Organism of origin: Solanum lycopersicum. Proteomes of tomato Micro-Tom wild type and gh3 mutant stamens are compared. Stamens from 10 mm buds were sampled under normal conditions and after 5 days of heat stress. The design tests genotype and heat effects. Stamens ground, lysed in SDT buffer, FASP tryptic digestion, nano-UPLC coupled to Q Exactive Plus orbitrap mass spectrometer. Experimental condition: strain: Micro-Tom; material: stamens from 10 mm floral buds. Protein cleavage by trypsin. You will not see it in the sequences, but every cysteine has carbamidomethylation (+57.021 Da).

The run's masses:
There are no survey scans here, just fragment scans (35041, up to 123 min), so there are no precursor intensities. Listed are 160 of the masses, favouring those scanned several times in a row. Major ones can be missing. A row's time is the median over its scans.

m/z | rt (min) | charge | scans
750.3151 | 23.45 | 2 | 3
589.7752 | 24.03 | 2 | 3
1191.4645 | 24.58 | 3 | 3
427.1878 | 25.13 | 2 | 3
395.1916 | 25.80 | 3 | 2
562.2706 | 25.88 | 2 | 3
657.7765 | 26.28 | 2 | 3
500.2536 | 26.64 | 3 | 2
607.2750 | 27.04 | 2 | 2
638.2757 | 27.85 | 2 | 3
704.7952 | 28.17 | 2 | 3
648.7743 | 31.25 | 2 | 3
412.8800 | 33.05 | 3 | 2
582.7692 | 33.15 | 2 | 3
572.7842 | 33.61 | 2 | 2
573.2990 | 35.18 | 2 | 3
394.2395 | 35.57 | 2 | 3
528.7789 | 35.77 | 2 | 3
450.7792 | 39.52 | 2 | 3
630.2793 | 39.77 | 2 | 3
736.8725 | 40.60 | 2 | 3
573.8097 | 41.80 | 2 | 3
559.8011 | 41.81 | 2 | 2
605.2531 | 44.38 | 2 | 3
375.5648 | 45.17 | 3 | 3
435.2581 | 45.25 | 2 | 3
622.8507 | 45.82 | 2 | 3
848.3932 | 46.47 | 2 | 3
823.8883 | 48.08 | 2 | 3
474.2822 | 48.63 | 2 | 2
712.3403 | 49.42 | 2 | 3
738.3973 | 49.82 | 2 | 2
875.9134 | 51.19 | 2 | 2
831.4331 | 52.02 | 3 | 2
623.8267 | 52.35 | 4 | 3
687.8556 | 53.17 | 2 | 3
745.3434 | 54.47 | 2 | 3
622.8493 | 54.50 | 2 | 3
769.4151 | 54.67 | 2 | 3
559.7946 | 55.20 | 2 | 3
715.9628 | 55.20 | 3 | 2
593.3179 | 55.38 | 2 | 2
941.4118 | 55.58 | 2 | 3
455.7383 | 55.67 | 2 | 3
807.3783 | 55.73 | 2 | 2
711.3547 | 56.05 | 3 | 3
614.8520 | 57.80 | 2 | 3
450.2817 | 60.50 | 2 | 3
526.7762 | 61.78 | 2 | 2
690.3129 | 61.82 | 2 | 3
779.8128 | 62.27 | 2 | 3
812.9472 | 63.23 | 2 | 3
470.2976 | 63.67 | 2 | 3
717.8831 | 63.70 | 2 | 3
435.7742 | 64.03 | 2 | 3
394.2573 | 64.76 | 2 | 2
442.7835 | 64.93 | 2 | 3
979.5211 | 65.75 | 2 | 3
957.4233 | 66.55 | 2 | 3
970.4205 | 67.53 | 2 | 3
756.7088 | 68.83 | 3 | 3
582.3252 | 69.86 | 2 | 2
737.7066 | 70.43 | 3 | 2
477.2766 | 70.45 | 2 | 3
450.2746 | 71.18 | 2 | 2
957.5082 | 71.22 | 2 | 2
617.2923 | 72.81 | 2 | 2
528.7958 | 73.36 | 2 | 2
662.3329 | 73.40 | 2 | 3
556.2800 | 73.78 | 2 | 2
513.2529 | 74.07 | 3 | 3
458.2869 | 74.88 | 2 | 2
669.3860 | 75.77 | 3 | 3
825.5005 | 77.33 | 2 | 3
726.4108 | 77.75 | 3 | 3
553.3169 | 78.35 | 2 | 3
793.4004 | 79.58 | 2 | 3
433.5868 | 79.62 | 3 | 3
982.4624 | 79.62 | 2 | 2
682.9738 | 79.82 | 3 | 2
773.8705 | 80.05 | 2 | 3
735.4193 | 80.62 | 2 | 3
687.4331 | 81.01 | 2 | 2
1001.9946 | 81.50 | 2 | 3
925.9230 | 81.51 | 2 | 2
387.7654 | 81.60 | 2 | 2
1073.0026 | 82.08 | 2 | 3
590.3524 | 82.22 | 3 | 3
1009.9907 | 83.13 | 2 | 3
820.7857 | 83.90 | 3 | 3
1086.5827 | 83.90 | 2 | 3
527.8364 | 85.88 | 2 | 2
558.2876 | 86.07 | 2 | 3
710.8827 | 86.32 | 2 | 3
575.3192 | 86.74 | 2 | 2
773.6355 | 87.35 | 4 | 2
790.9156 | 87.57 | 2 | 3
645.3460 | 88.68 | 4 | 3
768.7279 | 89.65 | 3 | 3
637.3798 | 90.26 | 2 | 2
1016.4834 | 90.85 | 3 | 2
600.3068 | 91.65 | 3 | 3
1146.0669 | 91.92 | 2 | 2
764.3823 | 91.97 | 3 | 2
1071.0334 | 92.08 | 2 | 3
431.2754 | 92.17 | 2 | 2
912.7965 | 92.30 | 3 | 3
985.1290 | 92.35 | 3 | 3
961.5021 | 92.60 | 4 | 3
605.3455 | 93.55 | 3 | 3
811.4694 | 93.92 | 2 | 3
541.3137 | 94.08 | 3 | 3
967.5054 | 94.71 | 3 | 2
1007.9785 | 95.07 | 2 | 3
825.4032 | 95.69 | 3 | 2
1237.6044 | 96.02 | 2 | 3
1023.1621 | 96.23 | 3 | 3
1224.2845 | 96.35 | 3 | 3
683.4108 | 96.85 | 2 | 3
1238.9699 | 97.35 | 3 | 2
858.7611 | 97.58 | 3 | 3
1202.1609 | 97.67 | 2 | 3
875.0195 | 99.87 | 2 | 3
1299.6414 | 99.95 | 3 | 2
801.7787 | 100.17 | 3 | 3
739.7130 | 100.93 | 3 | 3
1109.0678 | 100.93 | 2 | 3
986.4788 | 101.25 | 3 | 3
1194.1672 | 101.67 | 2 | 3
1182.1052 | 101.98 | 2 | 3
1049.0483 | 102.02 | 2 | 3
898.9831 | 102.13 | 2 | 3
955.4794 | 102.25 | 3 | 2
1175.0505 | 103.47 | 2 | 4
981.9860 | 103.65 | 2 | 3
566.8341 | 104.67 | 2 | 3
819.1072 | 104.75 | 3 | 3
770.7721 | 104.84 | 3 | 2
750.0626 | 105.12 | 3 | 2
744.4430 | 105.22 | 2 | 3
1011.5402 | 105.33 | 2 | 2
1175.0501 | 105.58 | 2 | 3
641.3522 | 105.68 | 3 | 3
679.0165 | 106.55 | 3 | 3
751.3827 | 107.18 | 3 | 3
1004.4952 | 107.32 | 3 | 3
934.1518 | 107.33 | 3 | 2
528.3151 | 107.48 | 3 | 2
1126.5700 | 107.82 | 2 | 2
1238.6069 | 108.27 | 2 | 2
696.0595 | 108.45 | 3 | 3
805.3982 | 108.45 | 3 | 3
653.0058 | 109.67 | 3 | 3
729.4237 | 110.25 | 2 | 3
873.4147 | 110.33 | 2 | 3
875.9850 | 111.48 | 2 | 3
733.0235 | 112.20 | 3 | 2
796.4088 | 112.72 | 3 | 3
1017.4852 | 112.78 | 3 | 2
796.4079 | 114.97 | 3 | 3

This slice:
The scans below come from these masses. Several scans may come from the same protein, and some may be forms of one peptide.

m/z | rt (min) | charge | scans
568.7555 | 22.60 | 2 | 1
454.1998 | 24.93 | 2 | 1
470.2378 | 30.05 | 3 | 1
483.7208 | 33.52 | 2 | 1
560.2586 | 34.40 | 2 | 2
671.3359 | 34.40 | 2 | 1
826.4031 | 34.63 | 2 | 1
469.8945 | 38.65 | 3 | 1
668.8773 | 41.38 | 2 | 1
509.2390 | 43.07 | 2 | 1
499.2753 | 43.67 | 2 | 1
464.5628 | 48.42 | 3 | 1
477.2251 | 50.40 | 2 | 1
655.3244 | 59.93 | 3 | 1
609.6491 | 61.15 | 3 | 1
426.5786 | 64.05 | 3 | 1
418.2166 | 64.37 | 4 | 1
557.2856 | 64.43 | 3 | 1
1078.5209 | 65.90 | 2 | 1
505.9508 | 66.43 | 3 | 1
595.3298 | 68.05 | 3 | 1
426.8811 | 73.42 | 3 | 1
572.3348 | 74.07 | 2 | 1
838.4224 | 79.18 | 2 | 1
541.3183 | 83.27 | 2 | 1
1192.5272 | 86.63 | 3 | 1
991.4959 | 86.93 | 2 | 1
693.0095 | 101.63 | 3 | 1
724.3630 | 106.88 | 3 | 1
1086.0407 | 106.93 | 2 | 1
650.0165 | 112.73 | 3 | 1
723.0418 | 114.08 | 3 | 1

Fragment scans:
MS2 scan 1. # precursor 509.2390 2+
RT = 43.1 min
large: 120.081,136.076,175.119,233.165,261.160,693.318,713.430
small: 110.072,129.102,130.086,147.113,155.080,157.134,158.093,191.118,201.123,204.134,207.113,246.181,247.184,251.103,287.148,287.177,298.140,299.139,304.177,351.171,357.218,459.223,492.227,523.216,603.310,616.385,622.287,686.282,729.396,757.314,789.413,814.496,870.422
Best match: FLAYGDM[Oxidation]GK, probability 0.99
Interpreted peaks:
120.081,imm(F)
129.102,y1-H2O
130.086,y1-NH3
136.076,imm(Y)
147.113,y1
204.134,y2
233.165,a2
261.160,b2
351.171,y3
459.223,y5-CH4SO
523.216,y5
622.287,y6-CH4SO
686.282,y6
693.318,y7-CH4SO
757.314,y7

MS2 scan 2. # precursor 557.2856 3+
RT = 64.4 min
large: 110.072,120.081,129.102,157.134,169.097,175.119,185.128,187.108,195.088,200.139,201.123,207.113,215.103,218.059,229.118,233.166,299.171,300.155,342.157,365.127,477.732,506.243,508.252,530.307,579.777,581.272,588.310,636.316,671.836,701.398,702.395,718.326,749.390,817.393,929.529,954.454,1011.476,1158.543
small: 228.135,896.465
Best match: VDLALFGHVHNYER, probability 0.99
Interpreted peaks:
110.072,imm(H)
120.081,imm(F)
157.134,LA-CO internal
175.119,y1
185.128,LA internal
187.108,a2
195.088,GH internal
201.123,DL-CO internal
215.103,b2
229.118,DL internal
300.155,DLA internal
342.157,FGH internal
477.732,y7^2+
506.243,y8^2+
579.777,y9^2+
581.272,y4
636.316,y10^2+
671.836,y11^2+
718.326,y5
817.393,y6
954.454,y7
1011.476,y8
1158.543,y9

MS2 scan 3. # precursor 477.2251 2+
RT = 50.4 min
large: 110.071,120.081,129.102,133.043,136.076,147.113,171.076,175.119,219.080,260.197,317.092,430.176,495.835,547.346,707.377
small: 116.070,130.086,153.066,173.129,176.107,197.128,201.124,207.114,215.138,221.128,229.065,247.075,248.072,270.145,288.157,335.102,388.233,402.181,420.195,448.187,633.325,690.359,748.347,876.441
Best match: DMCSSILK, probability 0.70; or something else, probability 0.30
Interpreted peaks:
129.102,y1-H2O
130.086,y1-NH3
133.043,imm(C(cam))
147.113,y1
219.080,a2
229.065,b2-H2O
247.075,b2
260.197,y2
270.145,SSI-H2O internal
288.157,SSI internal
317.092,CSS-H2O internal
335.102,CSS internal
448.187,CSSI internal
547.346,y5
707.377,y6

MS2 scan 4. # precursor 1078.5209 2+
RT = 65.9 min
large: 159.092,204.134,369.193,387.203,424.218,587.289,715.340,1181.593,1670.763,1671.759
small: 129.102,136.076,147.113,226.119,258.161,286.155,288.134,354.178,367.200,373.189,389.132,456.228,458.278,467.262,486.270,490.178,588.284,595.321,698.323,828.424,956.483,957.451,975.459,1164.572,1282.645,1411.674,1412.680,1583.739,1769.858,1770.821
Best match: VTWVSGDETPQQLQYGYGK, probability 0.99
Interpreted peaks:
129.102,y1-H2O
136.076,imm(Y)
147.113,y1
159.092,imm(W)
204.134,y2
226.119,PQ internal
258.161,WV-CO internal
286.155,WV internal
288.134,TW internal
354.178,PQQ internal
367.200,y3
369.193,b3-H2O
373.189,WVS internal
387.203,b3
389.132,SGDE internal
424.218,y4
458.278,a4
467.262,PQQL internal
486.270,b4
587.289,y5
595.321,PQQLQ internal
715.340,y6
828.424,y7
956.483,y8
1164.572,y10-NH3
1181.593,y10
1282.645,y11
1411.674,y12
1412.680,y12 13C
1583.739,y14
1670.763,y15
1671.759,y15 13C

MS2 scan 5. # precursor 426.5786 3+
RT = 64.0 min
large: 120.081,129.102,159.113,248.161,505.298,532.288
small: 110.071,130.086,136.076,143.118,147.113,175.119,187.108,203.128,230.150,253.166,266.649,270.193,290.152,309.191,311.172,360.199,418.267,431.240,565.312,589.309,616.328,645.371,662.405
Best match: LRFDLQSGLTK, probability 0.99
Interpreted peaks:
120.081,imm(F)
129.102,y1-H2O
130.086,y1-NH3
147.113,y1
230.150,y2-H2O
248.161,y2
253.166,b2-NH3
266.649,b4^2+
270.193,b2
418.267,y4
431.240,y8^2+
505.298,y5
532.288,b4
616.328,y6-NH3
645.371,b5

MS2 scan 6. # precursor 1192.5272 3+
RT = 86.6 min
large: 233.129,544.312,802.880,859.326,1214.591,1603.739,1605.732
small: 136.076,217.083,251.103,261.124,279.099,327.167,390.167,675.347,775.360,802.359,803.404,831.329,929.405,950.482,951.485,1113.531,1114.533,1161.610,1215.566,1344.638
Best match: DYIGTGSVYGTPDSGGECGVPYETYFQMPTQAK, probability 0.90
Interpreted peaks:
136.076,imm(Y)
233.129,PY-CO internal
251.103,a2
261.124,PY internal
279.099,b2
327.167,PTQ internal
390.167,PYE internal
544.312,y5
675.347,y6
775.360,b8-H2O
803.404,y7
950.482,y8
951.485,y8 13C
1113.531,y9
1114.533,y9 13C
1214.591,y10
1603.739,y13

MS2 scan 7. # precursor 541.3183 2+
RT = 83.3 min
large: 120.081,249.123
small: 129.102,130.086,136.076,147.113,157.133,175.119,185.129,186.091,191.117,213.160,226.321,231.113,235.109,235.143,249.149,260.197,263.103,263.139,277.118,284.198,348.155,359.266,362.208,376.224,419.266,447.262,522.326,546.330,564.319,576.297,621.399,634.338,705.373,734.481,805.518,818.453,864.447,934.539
Best match: FEALVYVLK, probability 0.99
Interpreted peaks:
120.081,imm(F)
129.102,y1-H2O
130.086,y1-NH3
136.076,imm(Y)
147.113,y1
157.133,AL-CO internal
185.129,AL internal
213.160,LV internal
235.143,VY-CO internal
249.123,a2
260.197,y2
263.139,VY internal
277.118,b2
284.198,ALV internal
348.155,b3
359.266,y3
362.208,VYV internal
376.224,LVY internal
447.262,ALVY internal
522.326,y4
621.399,y5
734.481,y6
805.518,y7

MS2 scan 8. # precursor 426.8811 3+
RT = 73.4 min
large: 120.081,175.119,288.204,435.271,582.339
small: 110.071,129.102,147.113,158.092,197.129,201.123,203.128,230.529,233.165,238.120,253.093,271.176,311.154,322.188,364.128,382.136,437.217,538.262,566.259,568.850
Best match: AIHDEMFFLR, probability 0.99
Interpreted peaks:
110.071,imm(H)
120.081,imm(F)
158.092,y1-NH3
175.119,y1
253.093,HD internal
271.176,y2-NH3
288.204,y2
322.188,b3
364.128,HDE-H2O internal
382.136,HDE internal
435.271,y3
437.217,b4
538.262,a5
566.259,b5
582.339,y4

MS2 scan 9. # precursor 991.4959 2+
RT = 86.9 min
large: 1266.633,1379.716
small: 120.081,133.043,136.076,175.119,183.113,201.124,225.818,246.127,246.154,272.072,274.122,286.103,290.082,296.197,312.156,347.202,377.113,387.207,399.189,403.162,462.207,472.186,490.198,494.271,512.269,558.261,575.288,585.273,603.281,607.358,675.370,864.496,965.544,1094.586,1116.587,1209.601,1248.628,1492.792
Best match: ISECLIGDETGSILFTAR, probability 0.99
Interpreted peaks:
120.081,imm(F)
133.043,imm(C(cam))
175.119,y1
183.113,b2-H2O
201.124,b2
246.127,CL-CO internal
246.154,y2
272.072,EC-H2O internal
274.122,CL internal
290.082,EC internal
312.156,b3-H2O
347.202,y3
377.113,SEC internal
387.207,CLI internal
403.162,ECL internal
472.186,b4-H2O
490.198,b4
494.271,y4
575.288,a5
585.273,b5-H2O
603.281,b5
607.358,y5
864.496,y8
965.544,y9
1094.586,y10
1209.601,y11
1248.628,y12-H2O
1266.633,y12
1379.716,y13
1492.792,y14

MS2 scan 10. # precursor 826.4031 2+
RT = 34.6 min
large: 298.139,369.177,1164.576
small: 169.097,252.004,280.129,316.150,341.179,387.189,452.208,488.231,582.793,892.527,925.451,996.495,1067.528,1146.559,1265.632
Best match: [Acetyl]-ATTATPAATSTATTSEK, probability 0.90
Interpreted peaks:
169.097,PA internal
298.139,b3-H2O
316.150,b3
369.177,b4-H2O
387.189,b4
488.231,b5
582.793,y12^2+
925.451,y9
996.495,y10
1067.528,y11
1146.559,y12-H2O
1164.576,y12
1265.632,y13

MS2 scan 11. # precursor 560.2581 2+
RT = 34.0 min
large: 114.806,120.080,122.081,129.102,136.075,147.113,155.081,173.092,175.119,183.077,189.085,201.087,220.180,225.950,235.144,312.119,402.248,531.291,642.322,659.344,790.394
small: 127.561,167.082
Best match: EAEMQELNR, probability 0.99
Interpreted peaks:
173.092,a2
175.119,y1
183.077,b2-H2O
201.087,b2
312.119,b3-H2O
402.248,y3
531.291,y4
642.322,y5-NH3
659.344,y5
790.394,y6

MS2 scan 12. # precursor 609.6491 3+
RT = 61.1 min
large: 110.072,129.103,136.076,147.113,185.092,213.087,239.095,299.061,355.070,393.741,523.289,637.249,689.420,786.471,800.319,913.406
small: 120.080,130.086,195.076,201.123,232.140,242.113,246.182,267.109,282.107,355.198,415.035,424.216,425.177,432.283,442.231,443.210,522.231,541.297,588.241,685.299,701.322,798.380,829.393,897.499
Best match: DPSAEHYIQPGSLSVVK, probability 0.99
Interpreted peaks:
110.072,imm(H)
129.103,y1-H2O
130.086,y1-NH3
136.076,imm(Y)
147.113,y1
185.092,a2
195.076,b2-H2O
201.123,SL internal
213.087,b2
242.113,PGS internal
246.182,y2
267.109,EH internal
282.107,b3-H2O
355.198,PGSL internal
393.741,y8^2+
425.177,SAEH internal
432.283,y4
442.231,PGSLS internal
522.231,PSAEH internal
541.297,PGSLSV internal
685.299,PSAEHY internal
689.420,y7
786.471,y8
800.319,b7
897.499,y9-NH3
913.406,b8

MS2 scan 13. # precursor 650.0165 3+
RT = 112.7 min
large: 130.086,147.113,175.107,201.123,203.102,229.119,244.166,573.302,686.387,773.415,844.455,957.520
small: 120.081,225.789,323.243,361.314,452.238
Best match: TTLTAALTM[Oxidation]ALASLGNSAPK, probability 0.90
Interpreted peaks:
130.086,y1-NH3
147.113,y1
175.107,a2
201.123,SL internal
203.102,b2
244.166,y2
573.302,y6
686.387,y7
773.415,y8
844.455,y9

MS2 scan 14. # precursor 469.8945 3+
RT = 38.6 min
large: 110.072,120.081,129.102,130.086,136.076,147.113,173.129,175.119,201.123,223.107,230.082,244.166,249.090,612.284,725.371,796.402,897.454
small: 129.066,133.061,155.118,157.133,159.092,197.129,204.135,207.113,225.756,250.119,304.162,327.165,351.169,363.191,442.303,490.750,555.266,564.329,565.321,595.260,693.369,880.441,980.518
Best match: ISYM[Oxidation]TAIGNHER, probability 0.99
Interpreted peaks:
110.072,imm(H)
136.076,imm(Y)
173.129,a2
175.119,y1
201.123,b2
249.090,M[Oxidation]T internal
304.162,y2
363.191,y6^2+
555.266,y4
595.260,y5-NH3
612.284,y5
725.371,y6
897.454,y8

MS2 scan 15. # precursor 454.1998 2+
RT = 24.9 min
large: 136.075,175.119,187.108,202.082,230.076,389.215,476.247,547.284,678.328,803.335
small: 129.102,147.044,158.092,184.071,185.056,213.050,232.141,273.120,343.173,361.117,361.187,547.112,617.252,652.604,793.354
Best match: NDMASVDR, probability 0.99
Interpreted peaks:
158.092,y1-NH3
175.119,y1
187.108,SV internal
202.082,a2
213.050,b2-NH3
230.076,b2
273.120,y2-NH3
361.117,b3
389.215,y3
476.247,y4
547.284,y5
678.328,y6
793.354,y7

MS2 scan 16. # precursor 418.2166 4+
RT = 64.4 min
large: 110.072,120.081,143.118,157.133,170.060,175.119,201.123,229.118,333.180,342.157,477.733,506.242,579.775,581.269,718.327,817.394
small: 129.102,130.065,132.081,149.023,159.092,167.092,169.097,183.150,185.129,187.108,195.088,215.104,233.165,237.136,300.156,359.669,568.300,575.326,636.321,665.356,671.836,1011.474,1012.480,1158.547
Same neutral mass as scan 2, at another charge and at about the same time. Shared peaks include that scan's y6, y7^2+, y8, y8^2+, y9, y9^2+, y10^2+ and y11^2+.
Best match: VDLALFGHVHNYER, probability 0.99
Interpreted peaks:
110.072,imm(H)
120.081,imm(F)
157.133,LA-CO internal
167.092,GH-CO internal
175.119,y1
185.129,LA internal
187.108,a2
195.088,GH internal
201.123,DL-CO internal
215.104,b2
229.118,DL internal
237.136,HV internal
300.156,DLA internal
342.157,FGH internal
359.669,y5^2+
477.733,y7^2+
506.242,y8^2+
579.775,y9^2+
581.269,y4
636.321,y10^2+
671.836,y11^2+
718.327,y5
817.394,y6
1011.474,y8
1012.480,y8 13C
1158.547,y9

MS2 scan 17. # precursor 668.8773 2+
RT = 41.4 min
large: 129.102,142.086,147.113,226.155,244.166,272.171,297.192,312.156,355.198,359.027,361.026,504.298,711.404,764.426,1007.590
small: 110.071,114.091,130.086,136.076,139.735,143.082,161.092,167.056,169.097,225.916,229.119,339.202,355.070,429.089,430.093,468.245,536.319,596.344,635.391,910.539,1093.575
Best match: unidentified

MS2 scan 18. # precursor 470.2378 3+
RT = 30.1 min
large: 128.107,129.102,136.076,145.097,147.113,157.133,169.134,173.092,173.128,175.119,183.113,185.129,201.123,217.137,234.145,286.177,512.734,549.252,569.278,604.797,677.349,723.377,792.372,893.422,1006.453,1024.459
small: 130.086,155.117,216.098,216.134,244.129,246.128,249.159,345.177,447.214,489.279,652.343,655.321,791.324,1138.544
Best match: VTAIMTDKGEESK, probability 0.99
Interpreted peaks:
129.102,y1-H2O
130.086,y1-NH3
147.113,y1
157.133,AI-CO internal
173.092,y3-H2O^2+
173.128,a2
183.113,b2-H2O
185.129,AI internal
201.123,b2
216.134,y2-H2O
234.145,y2
244.129,DK internal
286.177,TAI internal
345.177,y3-H2O
447.214,y8^2+
512.734,y9^2+
549.252,y5
569.278,y10^2+
604.797,y11^2+
655.321,y12^2+
677.349,y6
792.372,y7
893.422,y8
1006.453,y9-H2O
1024.459,y9

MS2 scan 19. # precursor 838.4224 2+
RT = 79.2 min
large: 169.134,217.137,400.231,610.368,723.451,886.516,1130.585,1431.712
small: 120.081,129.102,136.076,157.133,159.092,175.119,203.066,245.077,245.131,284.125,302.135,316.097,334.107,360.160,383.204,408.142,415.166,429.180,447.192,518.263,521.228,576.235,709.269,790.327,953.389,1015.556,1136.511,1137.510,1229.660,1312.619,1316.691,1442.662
Best match: LMDSVDEYIPIPQR, probability 0.99
Interpreted peaks:
136.076,imm(Y)
175.119,y1
203.066,DS internal
217.137,a2
245.077,DE internal
245.131,b2
284.125,DSV-H2O internal
302.135,DSV internal
316.097,MDS-H2O internal
334.107,MDS internal
360.160,b3
383.204,y3-NH3
400.231,y3
408.142,DEY internal
429.180,b4-H2O
447.192,b4
521.228,DEYI internal
610.368,y5
723.451,y6
790.327,b7
886.516,y7
953.389,b8
1015.556,y8
1130.585,y9
1229.660,y10
1316.691,y11
1431.712,y12

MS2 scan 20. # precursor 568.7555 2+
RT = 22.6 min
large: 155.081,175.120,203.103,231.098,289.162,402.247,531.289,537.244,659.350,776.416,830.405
Best match: EAEM[Oxidation]QELNR via the M+1 peak, probability 0.99
Interpreted peaks:
175.120,y1
289.162,y2
402.247,y3
531.289,y4
659.350,y5

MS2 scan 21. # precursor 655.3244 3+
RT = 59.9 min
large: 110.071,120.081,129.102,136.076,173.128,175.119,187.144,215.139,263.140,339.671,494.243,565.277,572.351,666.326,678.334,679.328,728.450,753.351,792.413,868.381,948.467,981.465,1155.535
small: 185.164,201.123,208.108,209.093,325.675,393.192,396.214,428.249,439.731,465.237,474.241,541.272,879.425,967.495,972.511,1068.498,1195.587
Best match: QPLYGHLSSIDSTATSMR, probability 0.99
Interpreted peaks:
110.071,imm(H)
136.076,imm(Y)
173.128,LS-CO internal
175.119,y1
201.123,LS internal
208.108,b2-H2O
209.093,b2-NH3
339.671,b6-H2O^2+
393.192,y3
396.214,b7-H2O^2+
439.731,b8-H2O^2+
494.243,y4
541.272,b5-H2O
565.277,y5
666.326,y6
678.334,b6-H2O
679.328,b6-NH3
753.351,y7
792.413,b7-NH3
868.381,y8
879.425,b8-NH3
981.465,y9
1068.498,y10
1155.535,y11

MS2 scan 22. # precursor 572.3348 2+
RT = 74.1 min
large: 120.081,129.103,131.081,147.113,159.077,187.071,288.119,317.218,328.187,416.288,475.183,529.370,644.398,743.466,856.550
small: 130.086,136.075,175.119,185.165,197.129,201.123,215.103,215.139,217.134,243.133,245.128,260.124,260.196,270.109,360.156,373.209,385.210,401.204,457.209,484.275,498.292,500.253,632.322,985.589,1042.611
Best match: TGEIVDIVGLK, probability 0.99
Interpreted peaks:
129.103,y1-H2O
130.086,y1-NH3
131.081,a2
147.113,y1
159.077,b2
187.071,GE internal
215.103,VD internal
215.139,EI-CO internal
243.133,EI internal
260.124,a3
260.196,y2
270.109,b3-H2O
288.119,b3
317.218,y3
328.187,IVD internal
373.209,a4
385.210,DIVG internal
401.204,b4
416.288,y4
529.370,y5
644.398,y6
743.466,y7
856.550,y8
985.589,y9
1042.611,y10

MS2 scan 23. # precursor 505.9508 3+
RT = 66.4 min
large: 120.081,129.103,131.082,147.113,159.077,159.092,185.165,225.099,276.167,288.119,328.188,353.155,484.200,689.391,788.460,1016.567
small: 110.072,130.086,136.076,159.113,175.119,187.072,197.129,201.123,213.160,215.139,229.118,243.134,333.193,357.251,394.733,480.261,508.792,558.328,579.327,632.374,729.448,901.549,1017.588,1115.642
Relative to scan 22, the neutral mass is about 372.18 Da heavier. Recurring here: scan 22's b2 and b3. Shifted by that mass: that scan's y2 to 632.374 (y5 here), y3 to 689.391 (y6 here), y4 to 788.460 (y7 here), y5 to 901.549 (y8 here), y6 to 1016.567 (y9 here).
Best match: TGEIVDIVGLKDTR, probability 0.99
Interpreted peaks:
131.082,a2
159.077,b2
175.119,y1
185.165,IV-CO internal
187.072,GE internal
201.123,DI-CO internal
213.160,IV internal
215.139,EI-CO internal
229.118,DI internal
243.134,EI internal
276.167,y2
288.119,b3
328.188,IVD internal
394.733,y7^2+
508.792,y9^2+
558.328,y10^2+
632.374,y5
689.391,y6
788.460,y7
901.549,y8
1016.567,y9
1115.642,y10

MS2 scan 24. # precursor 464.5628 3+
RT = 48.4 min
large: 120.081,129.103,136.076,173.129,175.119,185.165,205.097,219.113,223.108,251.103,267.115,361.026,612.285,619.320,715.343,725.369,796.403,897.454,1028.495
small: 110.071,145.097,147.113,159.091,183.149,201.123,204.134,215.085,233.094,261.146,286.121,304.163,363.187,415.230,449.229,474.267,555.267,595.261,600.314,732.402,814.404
Relative to scan 14, this peptide measures about 16.00 Da lighter. Recurring here: scan 14's b2, y1, y2, y4, y5, y6, y6^2+ and y8.
Best match: ISYMTAIGNHER, probability 0.99
Interpreted peaks:
110.071,imm(H)
136.076,imm(Y)
173.129,a2
175.119,y1
201.123,b2
215.085,MT-H2O internal
223.108,SY-CO internal
233.094,MT internal
251.103,SY internal
304.163,y2
363.187,y6^2+
449.229,y8^2+
555.267,y4
595.261,y5-NH3
612.285,y5
725.369,y6
796.403,y7
897.454,y8
1028.495,y9

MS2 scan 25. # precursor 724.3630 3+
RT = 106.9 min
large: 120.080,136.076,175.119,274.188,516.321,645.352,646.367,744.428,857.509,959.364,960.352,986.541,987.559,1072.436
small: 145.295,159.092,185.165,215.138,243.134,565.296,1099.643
Best match: QDQVDDEELLELVELEVR, probability 0.99
Interpreted peaks:
175.119,y1
215.138,EL-CO internal
243.134,EL internal
274.188,y2
516.321,y4
645.352,y5
744.428,y6
857.509,y7
959.364,b8
986.541,y8
1072.436,b9
1099.643,y9

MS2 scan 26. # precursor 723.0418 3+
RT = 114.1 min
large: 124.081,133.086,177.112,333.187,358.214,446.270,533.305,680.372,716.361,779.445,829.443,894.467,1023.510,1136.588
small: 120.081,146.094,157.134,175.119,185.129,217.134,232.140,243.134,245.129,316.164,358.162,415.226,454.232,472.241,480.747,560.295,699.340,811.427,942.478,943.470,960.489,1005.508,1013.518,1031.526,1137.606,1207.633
Best match: QTELPFLMAIEDVFSITGR, probability 0.99
Interpreted peaks:
120.081,imm(F)
157.134,AI-CO internal
175.119,y1
185.129,AI internal
217.134,PF-CO internal
232.140,y2
243.134,EL internal
245.129,PF internal
316.164,y3-NH3
333.187,y3
358.162,IED internal
358.214,LPF internal
446.270,y4
454.232,b4-H2O
472.241,b4
533.305,y5
680.372,y6
699.340,b6-NH3
716.361,b6
779.445,y7
811.427,b7-H2O
829.443,b7
894.467,y8
942.478,b8-H2O
960.489,b8
1005.508,y9-H2O
1013.518,b9-H2O
1023.510,y9
1031.526,b9
1136.588,y10
1207.633,y11

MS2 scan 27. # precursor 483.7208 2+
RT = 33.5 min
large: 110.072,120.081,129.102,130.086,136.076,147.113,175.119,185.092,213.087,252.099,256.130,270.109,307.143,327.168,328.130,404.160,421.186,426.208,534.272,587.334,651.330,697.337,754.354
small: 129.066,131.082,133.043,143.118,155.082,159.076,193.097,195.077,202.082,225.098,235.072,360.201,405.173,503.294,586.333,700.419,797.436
Best match: DPGYLNCK, probability 0.99
Interpreted peaks:
129.102,y1-H2O
130.086,y1-NH3
133.043,imm(C(cam))
136.076,imm(Y)
147.113,y1
155.082,PG internal
185.092,a2
195.077,b2-H2O
213.087,b2
252.099,b3-H2O
270.109,b3
307.143,y2
404.160,y3-NH3
421.186,y3
426.208,y7^2+
534.272,y4
697.337,y5
754.354,y6

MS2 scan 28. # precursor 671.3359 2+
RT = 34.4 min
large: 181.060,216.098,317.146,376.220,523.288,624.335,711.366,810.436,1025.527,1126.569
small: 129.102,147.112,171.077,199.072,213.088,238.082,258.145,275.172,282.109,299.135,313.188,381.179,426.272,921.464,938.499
Best match: SQTSQVSTFTQK, probability 0.99
Interpreted peaks:
129.102,y1-H2O
147.112,y1
199.072,b2-NH3
216.098,b2
258.145,y2-NH3
275.172,y2
299.135,b3-H2O
317.146,b3
376.220,y3
523.288,y4
624.335,y5
711.366,y6
810.436,y7
921.464,y8-NH3
938.499,y8
1025.527,y9
1126.569,y10

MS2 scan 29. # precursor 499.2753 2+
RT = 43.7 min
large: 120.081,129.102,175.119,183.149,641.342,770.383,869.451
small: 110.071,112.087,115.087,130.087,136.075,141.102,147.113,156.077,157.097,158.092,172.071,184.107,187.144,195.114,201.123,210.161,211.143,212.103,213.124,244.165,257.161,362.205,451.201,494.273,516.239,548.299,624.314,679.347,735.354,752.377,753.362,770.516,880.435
Best match: KVEFGYVR, probability 0.99
Interpreted peaks:
112.087,imm(R-NH3)
120.081,imm(F)
136.075,imm(Y)
158.092,y1-NH3
175.119,y1
210.161,b2-H2O
211.143,b2-NH3
257.161,y2-NH3
494.273,y4
624.314,y5-NH3
641.342,y5
752.377,y6-H2O
753.362,y6-NH3
770.383,y6
869.451,y7

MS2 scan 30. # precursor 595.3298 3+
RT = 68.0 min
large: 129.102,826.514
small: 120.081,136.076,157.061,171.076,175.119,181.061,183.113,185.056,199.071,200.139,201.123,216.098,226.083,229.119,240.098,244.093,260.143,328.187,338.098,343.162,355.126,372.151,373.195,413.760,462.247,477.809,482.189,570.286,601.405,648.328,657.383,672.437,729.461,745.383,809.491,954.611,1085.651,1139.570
Best match: NEQVDLMKPGATVILR, probability 0.99
Interpreted peaks:
175.119,y1
183.113,TV-H2O internal
201.123,TV internal
216.098,a2
226.083,b2-H2O
229.119,DL internal
244.093,b2
260.143,MK internal
328.187,VDL internal
343.162,QVD internal
355.126,b3-NH3
372.151,b3
413.760,y8^2+
477.809,y9^2+
601.405,y5
657.383,y12^2+
672.437,y6
729.461,y7
809.491,y8-NH3
826.514,y8
954.611,y9
1085.651,y10

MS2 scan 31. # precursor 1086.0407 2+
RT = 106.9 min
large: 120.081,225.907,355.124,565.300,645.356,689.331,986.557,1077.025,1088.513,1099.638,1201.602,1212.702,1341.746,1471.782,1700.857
Same neutral mass as scan 25, at another charge and at about the same time. Shared peaks include scan 25's y5, y8 and y9.
Best match: QDQVDDEELLELVELEVR, probability 0.90
Interpreted peaks:
355.124,b3-NH3
645.356,y5
986.557,y8
1077.025,parent-H2O^2+
1099.638,y9
1212.702,y10
1341.746,y11
1700.857,y14

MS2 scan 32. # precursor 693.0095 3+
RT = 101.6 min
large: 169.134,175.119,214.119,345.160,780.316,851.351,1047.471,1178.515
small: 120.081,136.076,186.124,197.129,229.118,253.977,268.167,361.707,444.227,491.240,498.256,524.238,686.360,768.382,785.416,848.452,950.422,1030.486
Best match: VNMVVELIMPVACEQGMR via the M+1 peak, probability 0.99
Interpreted peaks:
169.134,PV-CO internal
175.119,y1
186.124,a2
197.129,PV internal
214.119,b2
229.118,VE internal
268.167,PVA internal
345.160,b3
444.227,b4
491.240,y4
524.238,y9^2+
780.316,y6
785.416,b7
851.351,y7
950.422,y8
1047.471,y9
1178.515,y10

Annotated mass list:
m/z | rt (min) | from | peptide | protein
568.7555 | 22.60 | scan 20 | EAEM[Oxidation]QELNR via the M+1 peak | GOLD domain-containing protein (A0A3Q7H8P4)
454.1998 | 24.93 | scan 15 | NDMASVDR | Purple acid phosphatase (A0A3Q7EGU6)
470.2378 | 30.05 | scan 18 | VTAIMTDKGEESK | Tr-type G domain-containing protein (A0A3Q7GYB4)
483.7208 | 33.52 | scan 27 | DPGYLNCK | Purple acid phosphatase (A0A3Q7EGU6)
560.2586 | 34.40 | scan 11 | EAEMQELNR | GOLD domain-containing protein (A0A3Q7H8P4)
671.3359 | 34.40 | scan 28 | SQTSQVSTFTQK | Purple acid phosphatase (A0A3Q7EGU6)
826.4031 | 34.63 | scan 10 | [Acetyl]-ATTATPAATSTATTSEK | Single-stranded DNA binding protein Ssb-like OB fold domain-containing protein (A0A3Q7J6L9)
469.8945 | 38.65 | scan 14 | ISYM[Oxidation]TAIGNHER | Purple acid phosphatase (A0A3Q7EGU6)
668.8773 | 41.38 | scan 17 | unassigned | -
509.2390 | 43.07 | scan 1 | FLAYGDM[Oxidation]GK | Purple acid phosphatase (A0A3Q7EGU6)
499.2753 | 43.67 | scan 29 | KVEFGYVR | Purple acid phosphatase (A0A3Q7EGU6)
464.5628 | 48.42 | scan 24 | ISYMTAIGNHER | Purple acid phosphatase (A0A3Q7EGU6)
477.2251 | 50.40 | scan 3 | DMCSSILK (uncertain) | Purple acid phosphatase (A0A3Q7EGU6), if the peptide is right
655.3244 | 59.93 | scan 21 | QPLYGHLSSIDSTATSMR | Purple acid phosphatase (A0A3Q7EGU6)
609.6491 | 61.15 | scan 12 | DPSAEHYIQPGSLSVVK | Purple acid phosphatase (A0A3Q7EGU6)
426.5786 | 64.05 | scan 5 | LRFDLQSGLTK | GOLD domain-containing protein (A0A3Q7H8P4)
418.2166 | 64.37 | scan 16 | VDLALFGHVHNYER | Purple acid phosphatase (A0A3Q7EGU6)
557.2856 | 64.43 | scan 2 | VDLALFGHVHNYER | Purple acid phosphatase (A0A3Q7EGU6)
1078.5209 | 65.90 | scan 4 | VTWVSGDETPQQLQYGYGK | Purple acid phosphatase (A0A3Q7EGU6)
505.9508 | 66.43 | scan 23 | TGEIVDIVGLKDTR | Tr-type G domain-containing protein (A0A3Q7GYB4)
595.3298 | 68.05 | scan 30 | NEQVDLMKPGATVILR | Single-stranded DNA binding protein Ssb-like OB fold domain-containing protein (A0A3Q7J6L9)
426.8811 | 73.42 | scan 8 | AIHDEMFFLR | GOLD domain-containing protein (A0A3Q7H8P4)
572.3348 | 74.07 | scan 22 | TGEIVDIVGLK | Tr-type G domain-containing protein (A0A3Q7GYB4)
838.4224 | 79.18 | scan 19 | LMDSVDEYIPIPQR | Tr-type G domain-containing protein (A0A3Q7GYB4)
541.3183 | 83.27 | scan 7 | FEALVYVLK | Tr-type G domain-containing protein (A0A3Q7GYB4)
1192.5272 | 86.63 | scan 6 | DYIGTGSVYGTPDSGGECGVPYETYFQMPTQAK | Purple acid phosphatase (A0A3Q7EGU6)
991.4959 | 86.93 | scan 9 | ISECLIGDETGSILFTAR | Single-stranded DNA binding protein Ssb-like OB fold domain-containing protein (A0A3Q7J6L9)
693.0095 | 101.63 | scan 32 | VNMVVELIMPVACEQGMR via the M+1 peak | Tr-type G domain-containing protein (A0A3Q7GYB4)
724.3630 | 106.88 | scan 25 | QDQVDDEELLELVELEVR | a variant or close relative of Tr-type G domain-containing protein (A0A3Q7GYB4)
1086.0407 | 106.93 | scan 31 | QDQVDDEELLELVELEVR | a variant or close relative of Tr-type G domain-containing protein (A0A3Q7GYB4)
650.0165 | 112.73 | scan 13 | TTLTAALTM[Oxidation]ALASLGNSAPK | Tr-type G domain-containing protein (A0A3Q7GYB4)
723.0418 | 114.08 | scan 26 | QTELPFLMAIEDVFSITGR | Tr-type G domain-containing protein (A0A3Q7GYB4)

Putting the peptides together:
- Scans 1, 2, 4, 6, 12, 14, 15, 16, 21, 24, 27, 28 and 29: 11 peptides of Purple acid phosphatase (A0A3Q7EGU6). These scans cover residues 953-960, 1021-1069, 1135-1143, 1147-1163, 1207-1251, 1286-1293, 1336-1349 and 1407-1414 of its 1748 residues. Scan 3 may belong here too.
- Scans 5, 8, 11 and 20: 3 peptides of GOLD domain-containing protein (A0A3Q7H8P4). These scans cover residues 24-34, 155-164 and 167-175 of its 213 residues.
- Scans 7, 13, 18, 19, 22, 23, 25, 26, 31 and 32: 9 peptides of Tr-type G domain-containing protein (A0A3Q7GYB4) or of its close relatives.
- Scans 9, 10 and 30: 3 peptides of Single-stranded DNA binding protein Ssb-like OB fold domain-containing protein (LOC101266979, A0A3Q7J6L9). These scans cover residues 2-18 and 72-105 of its 154 residues.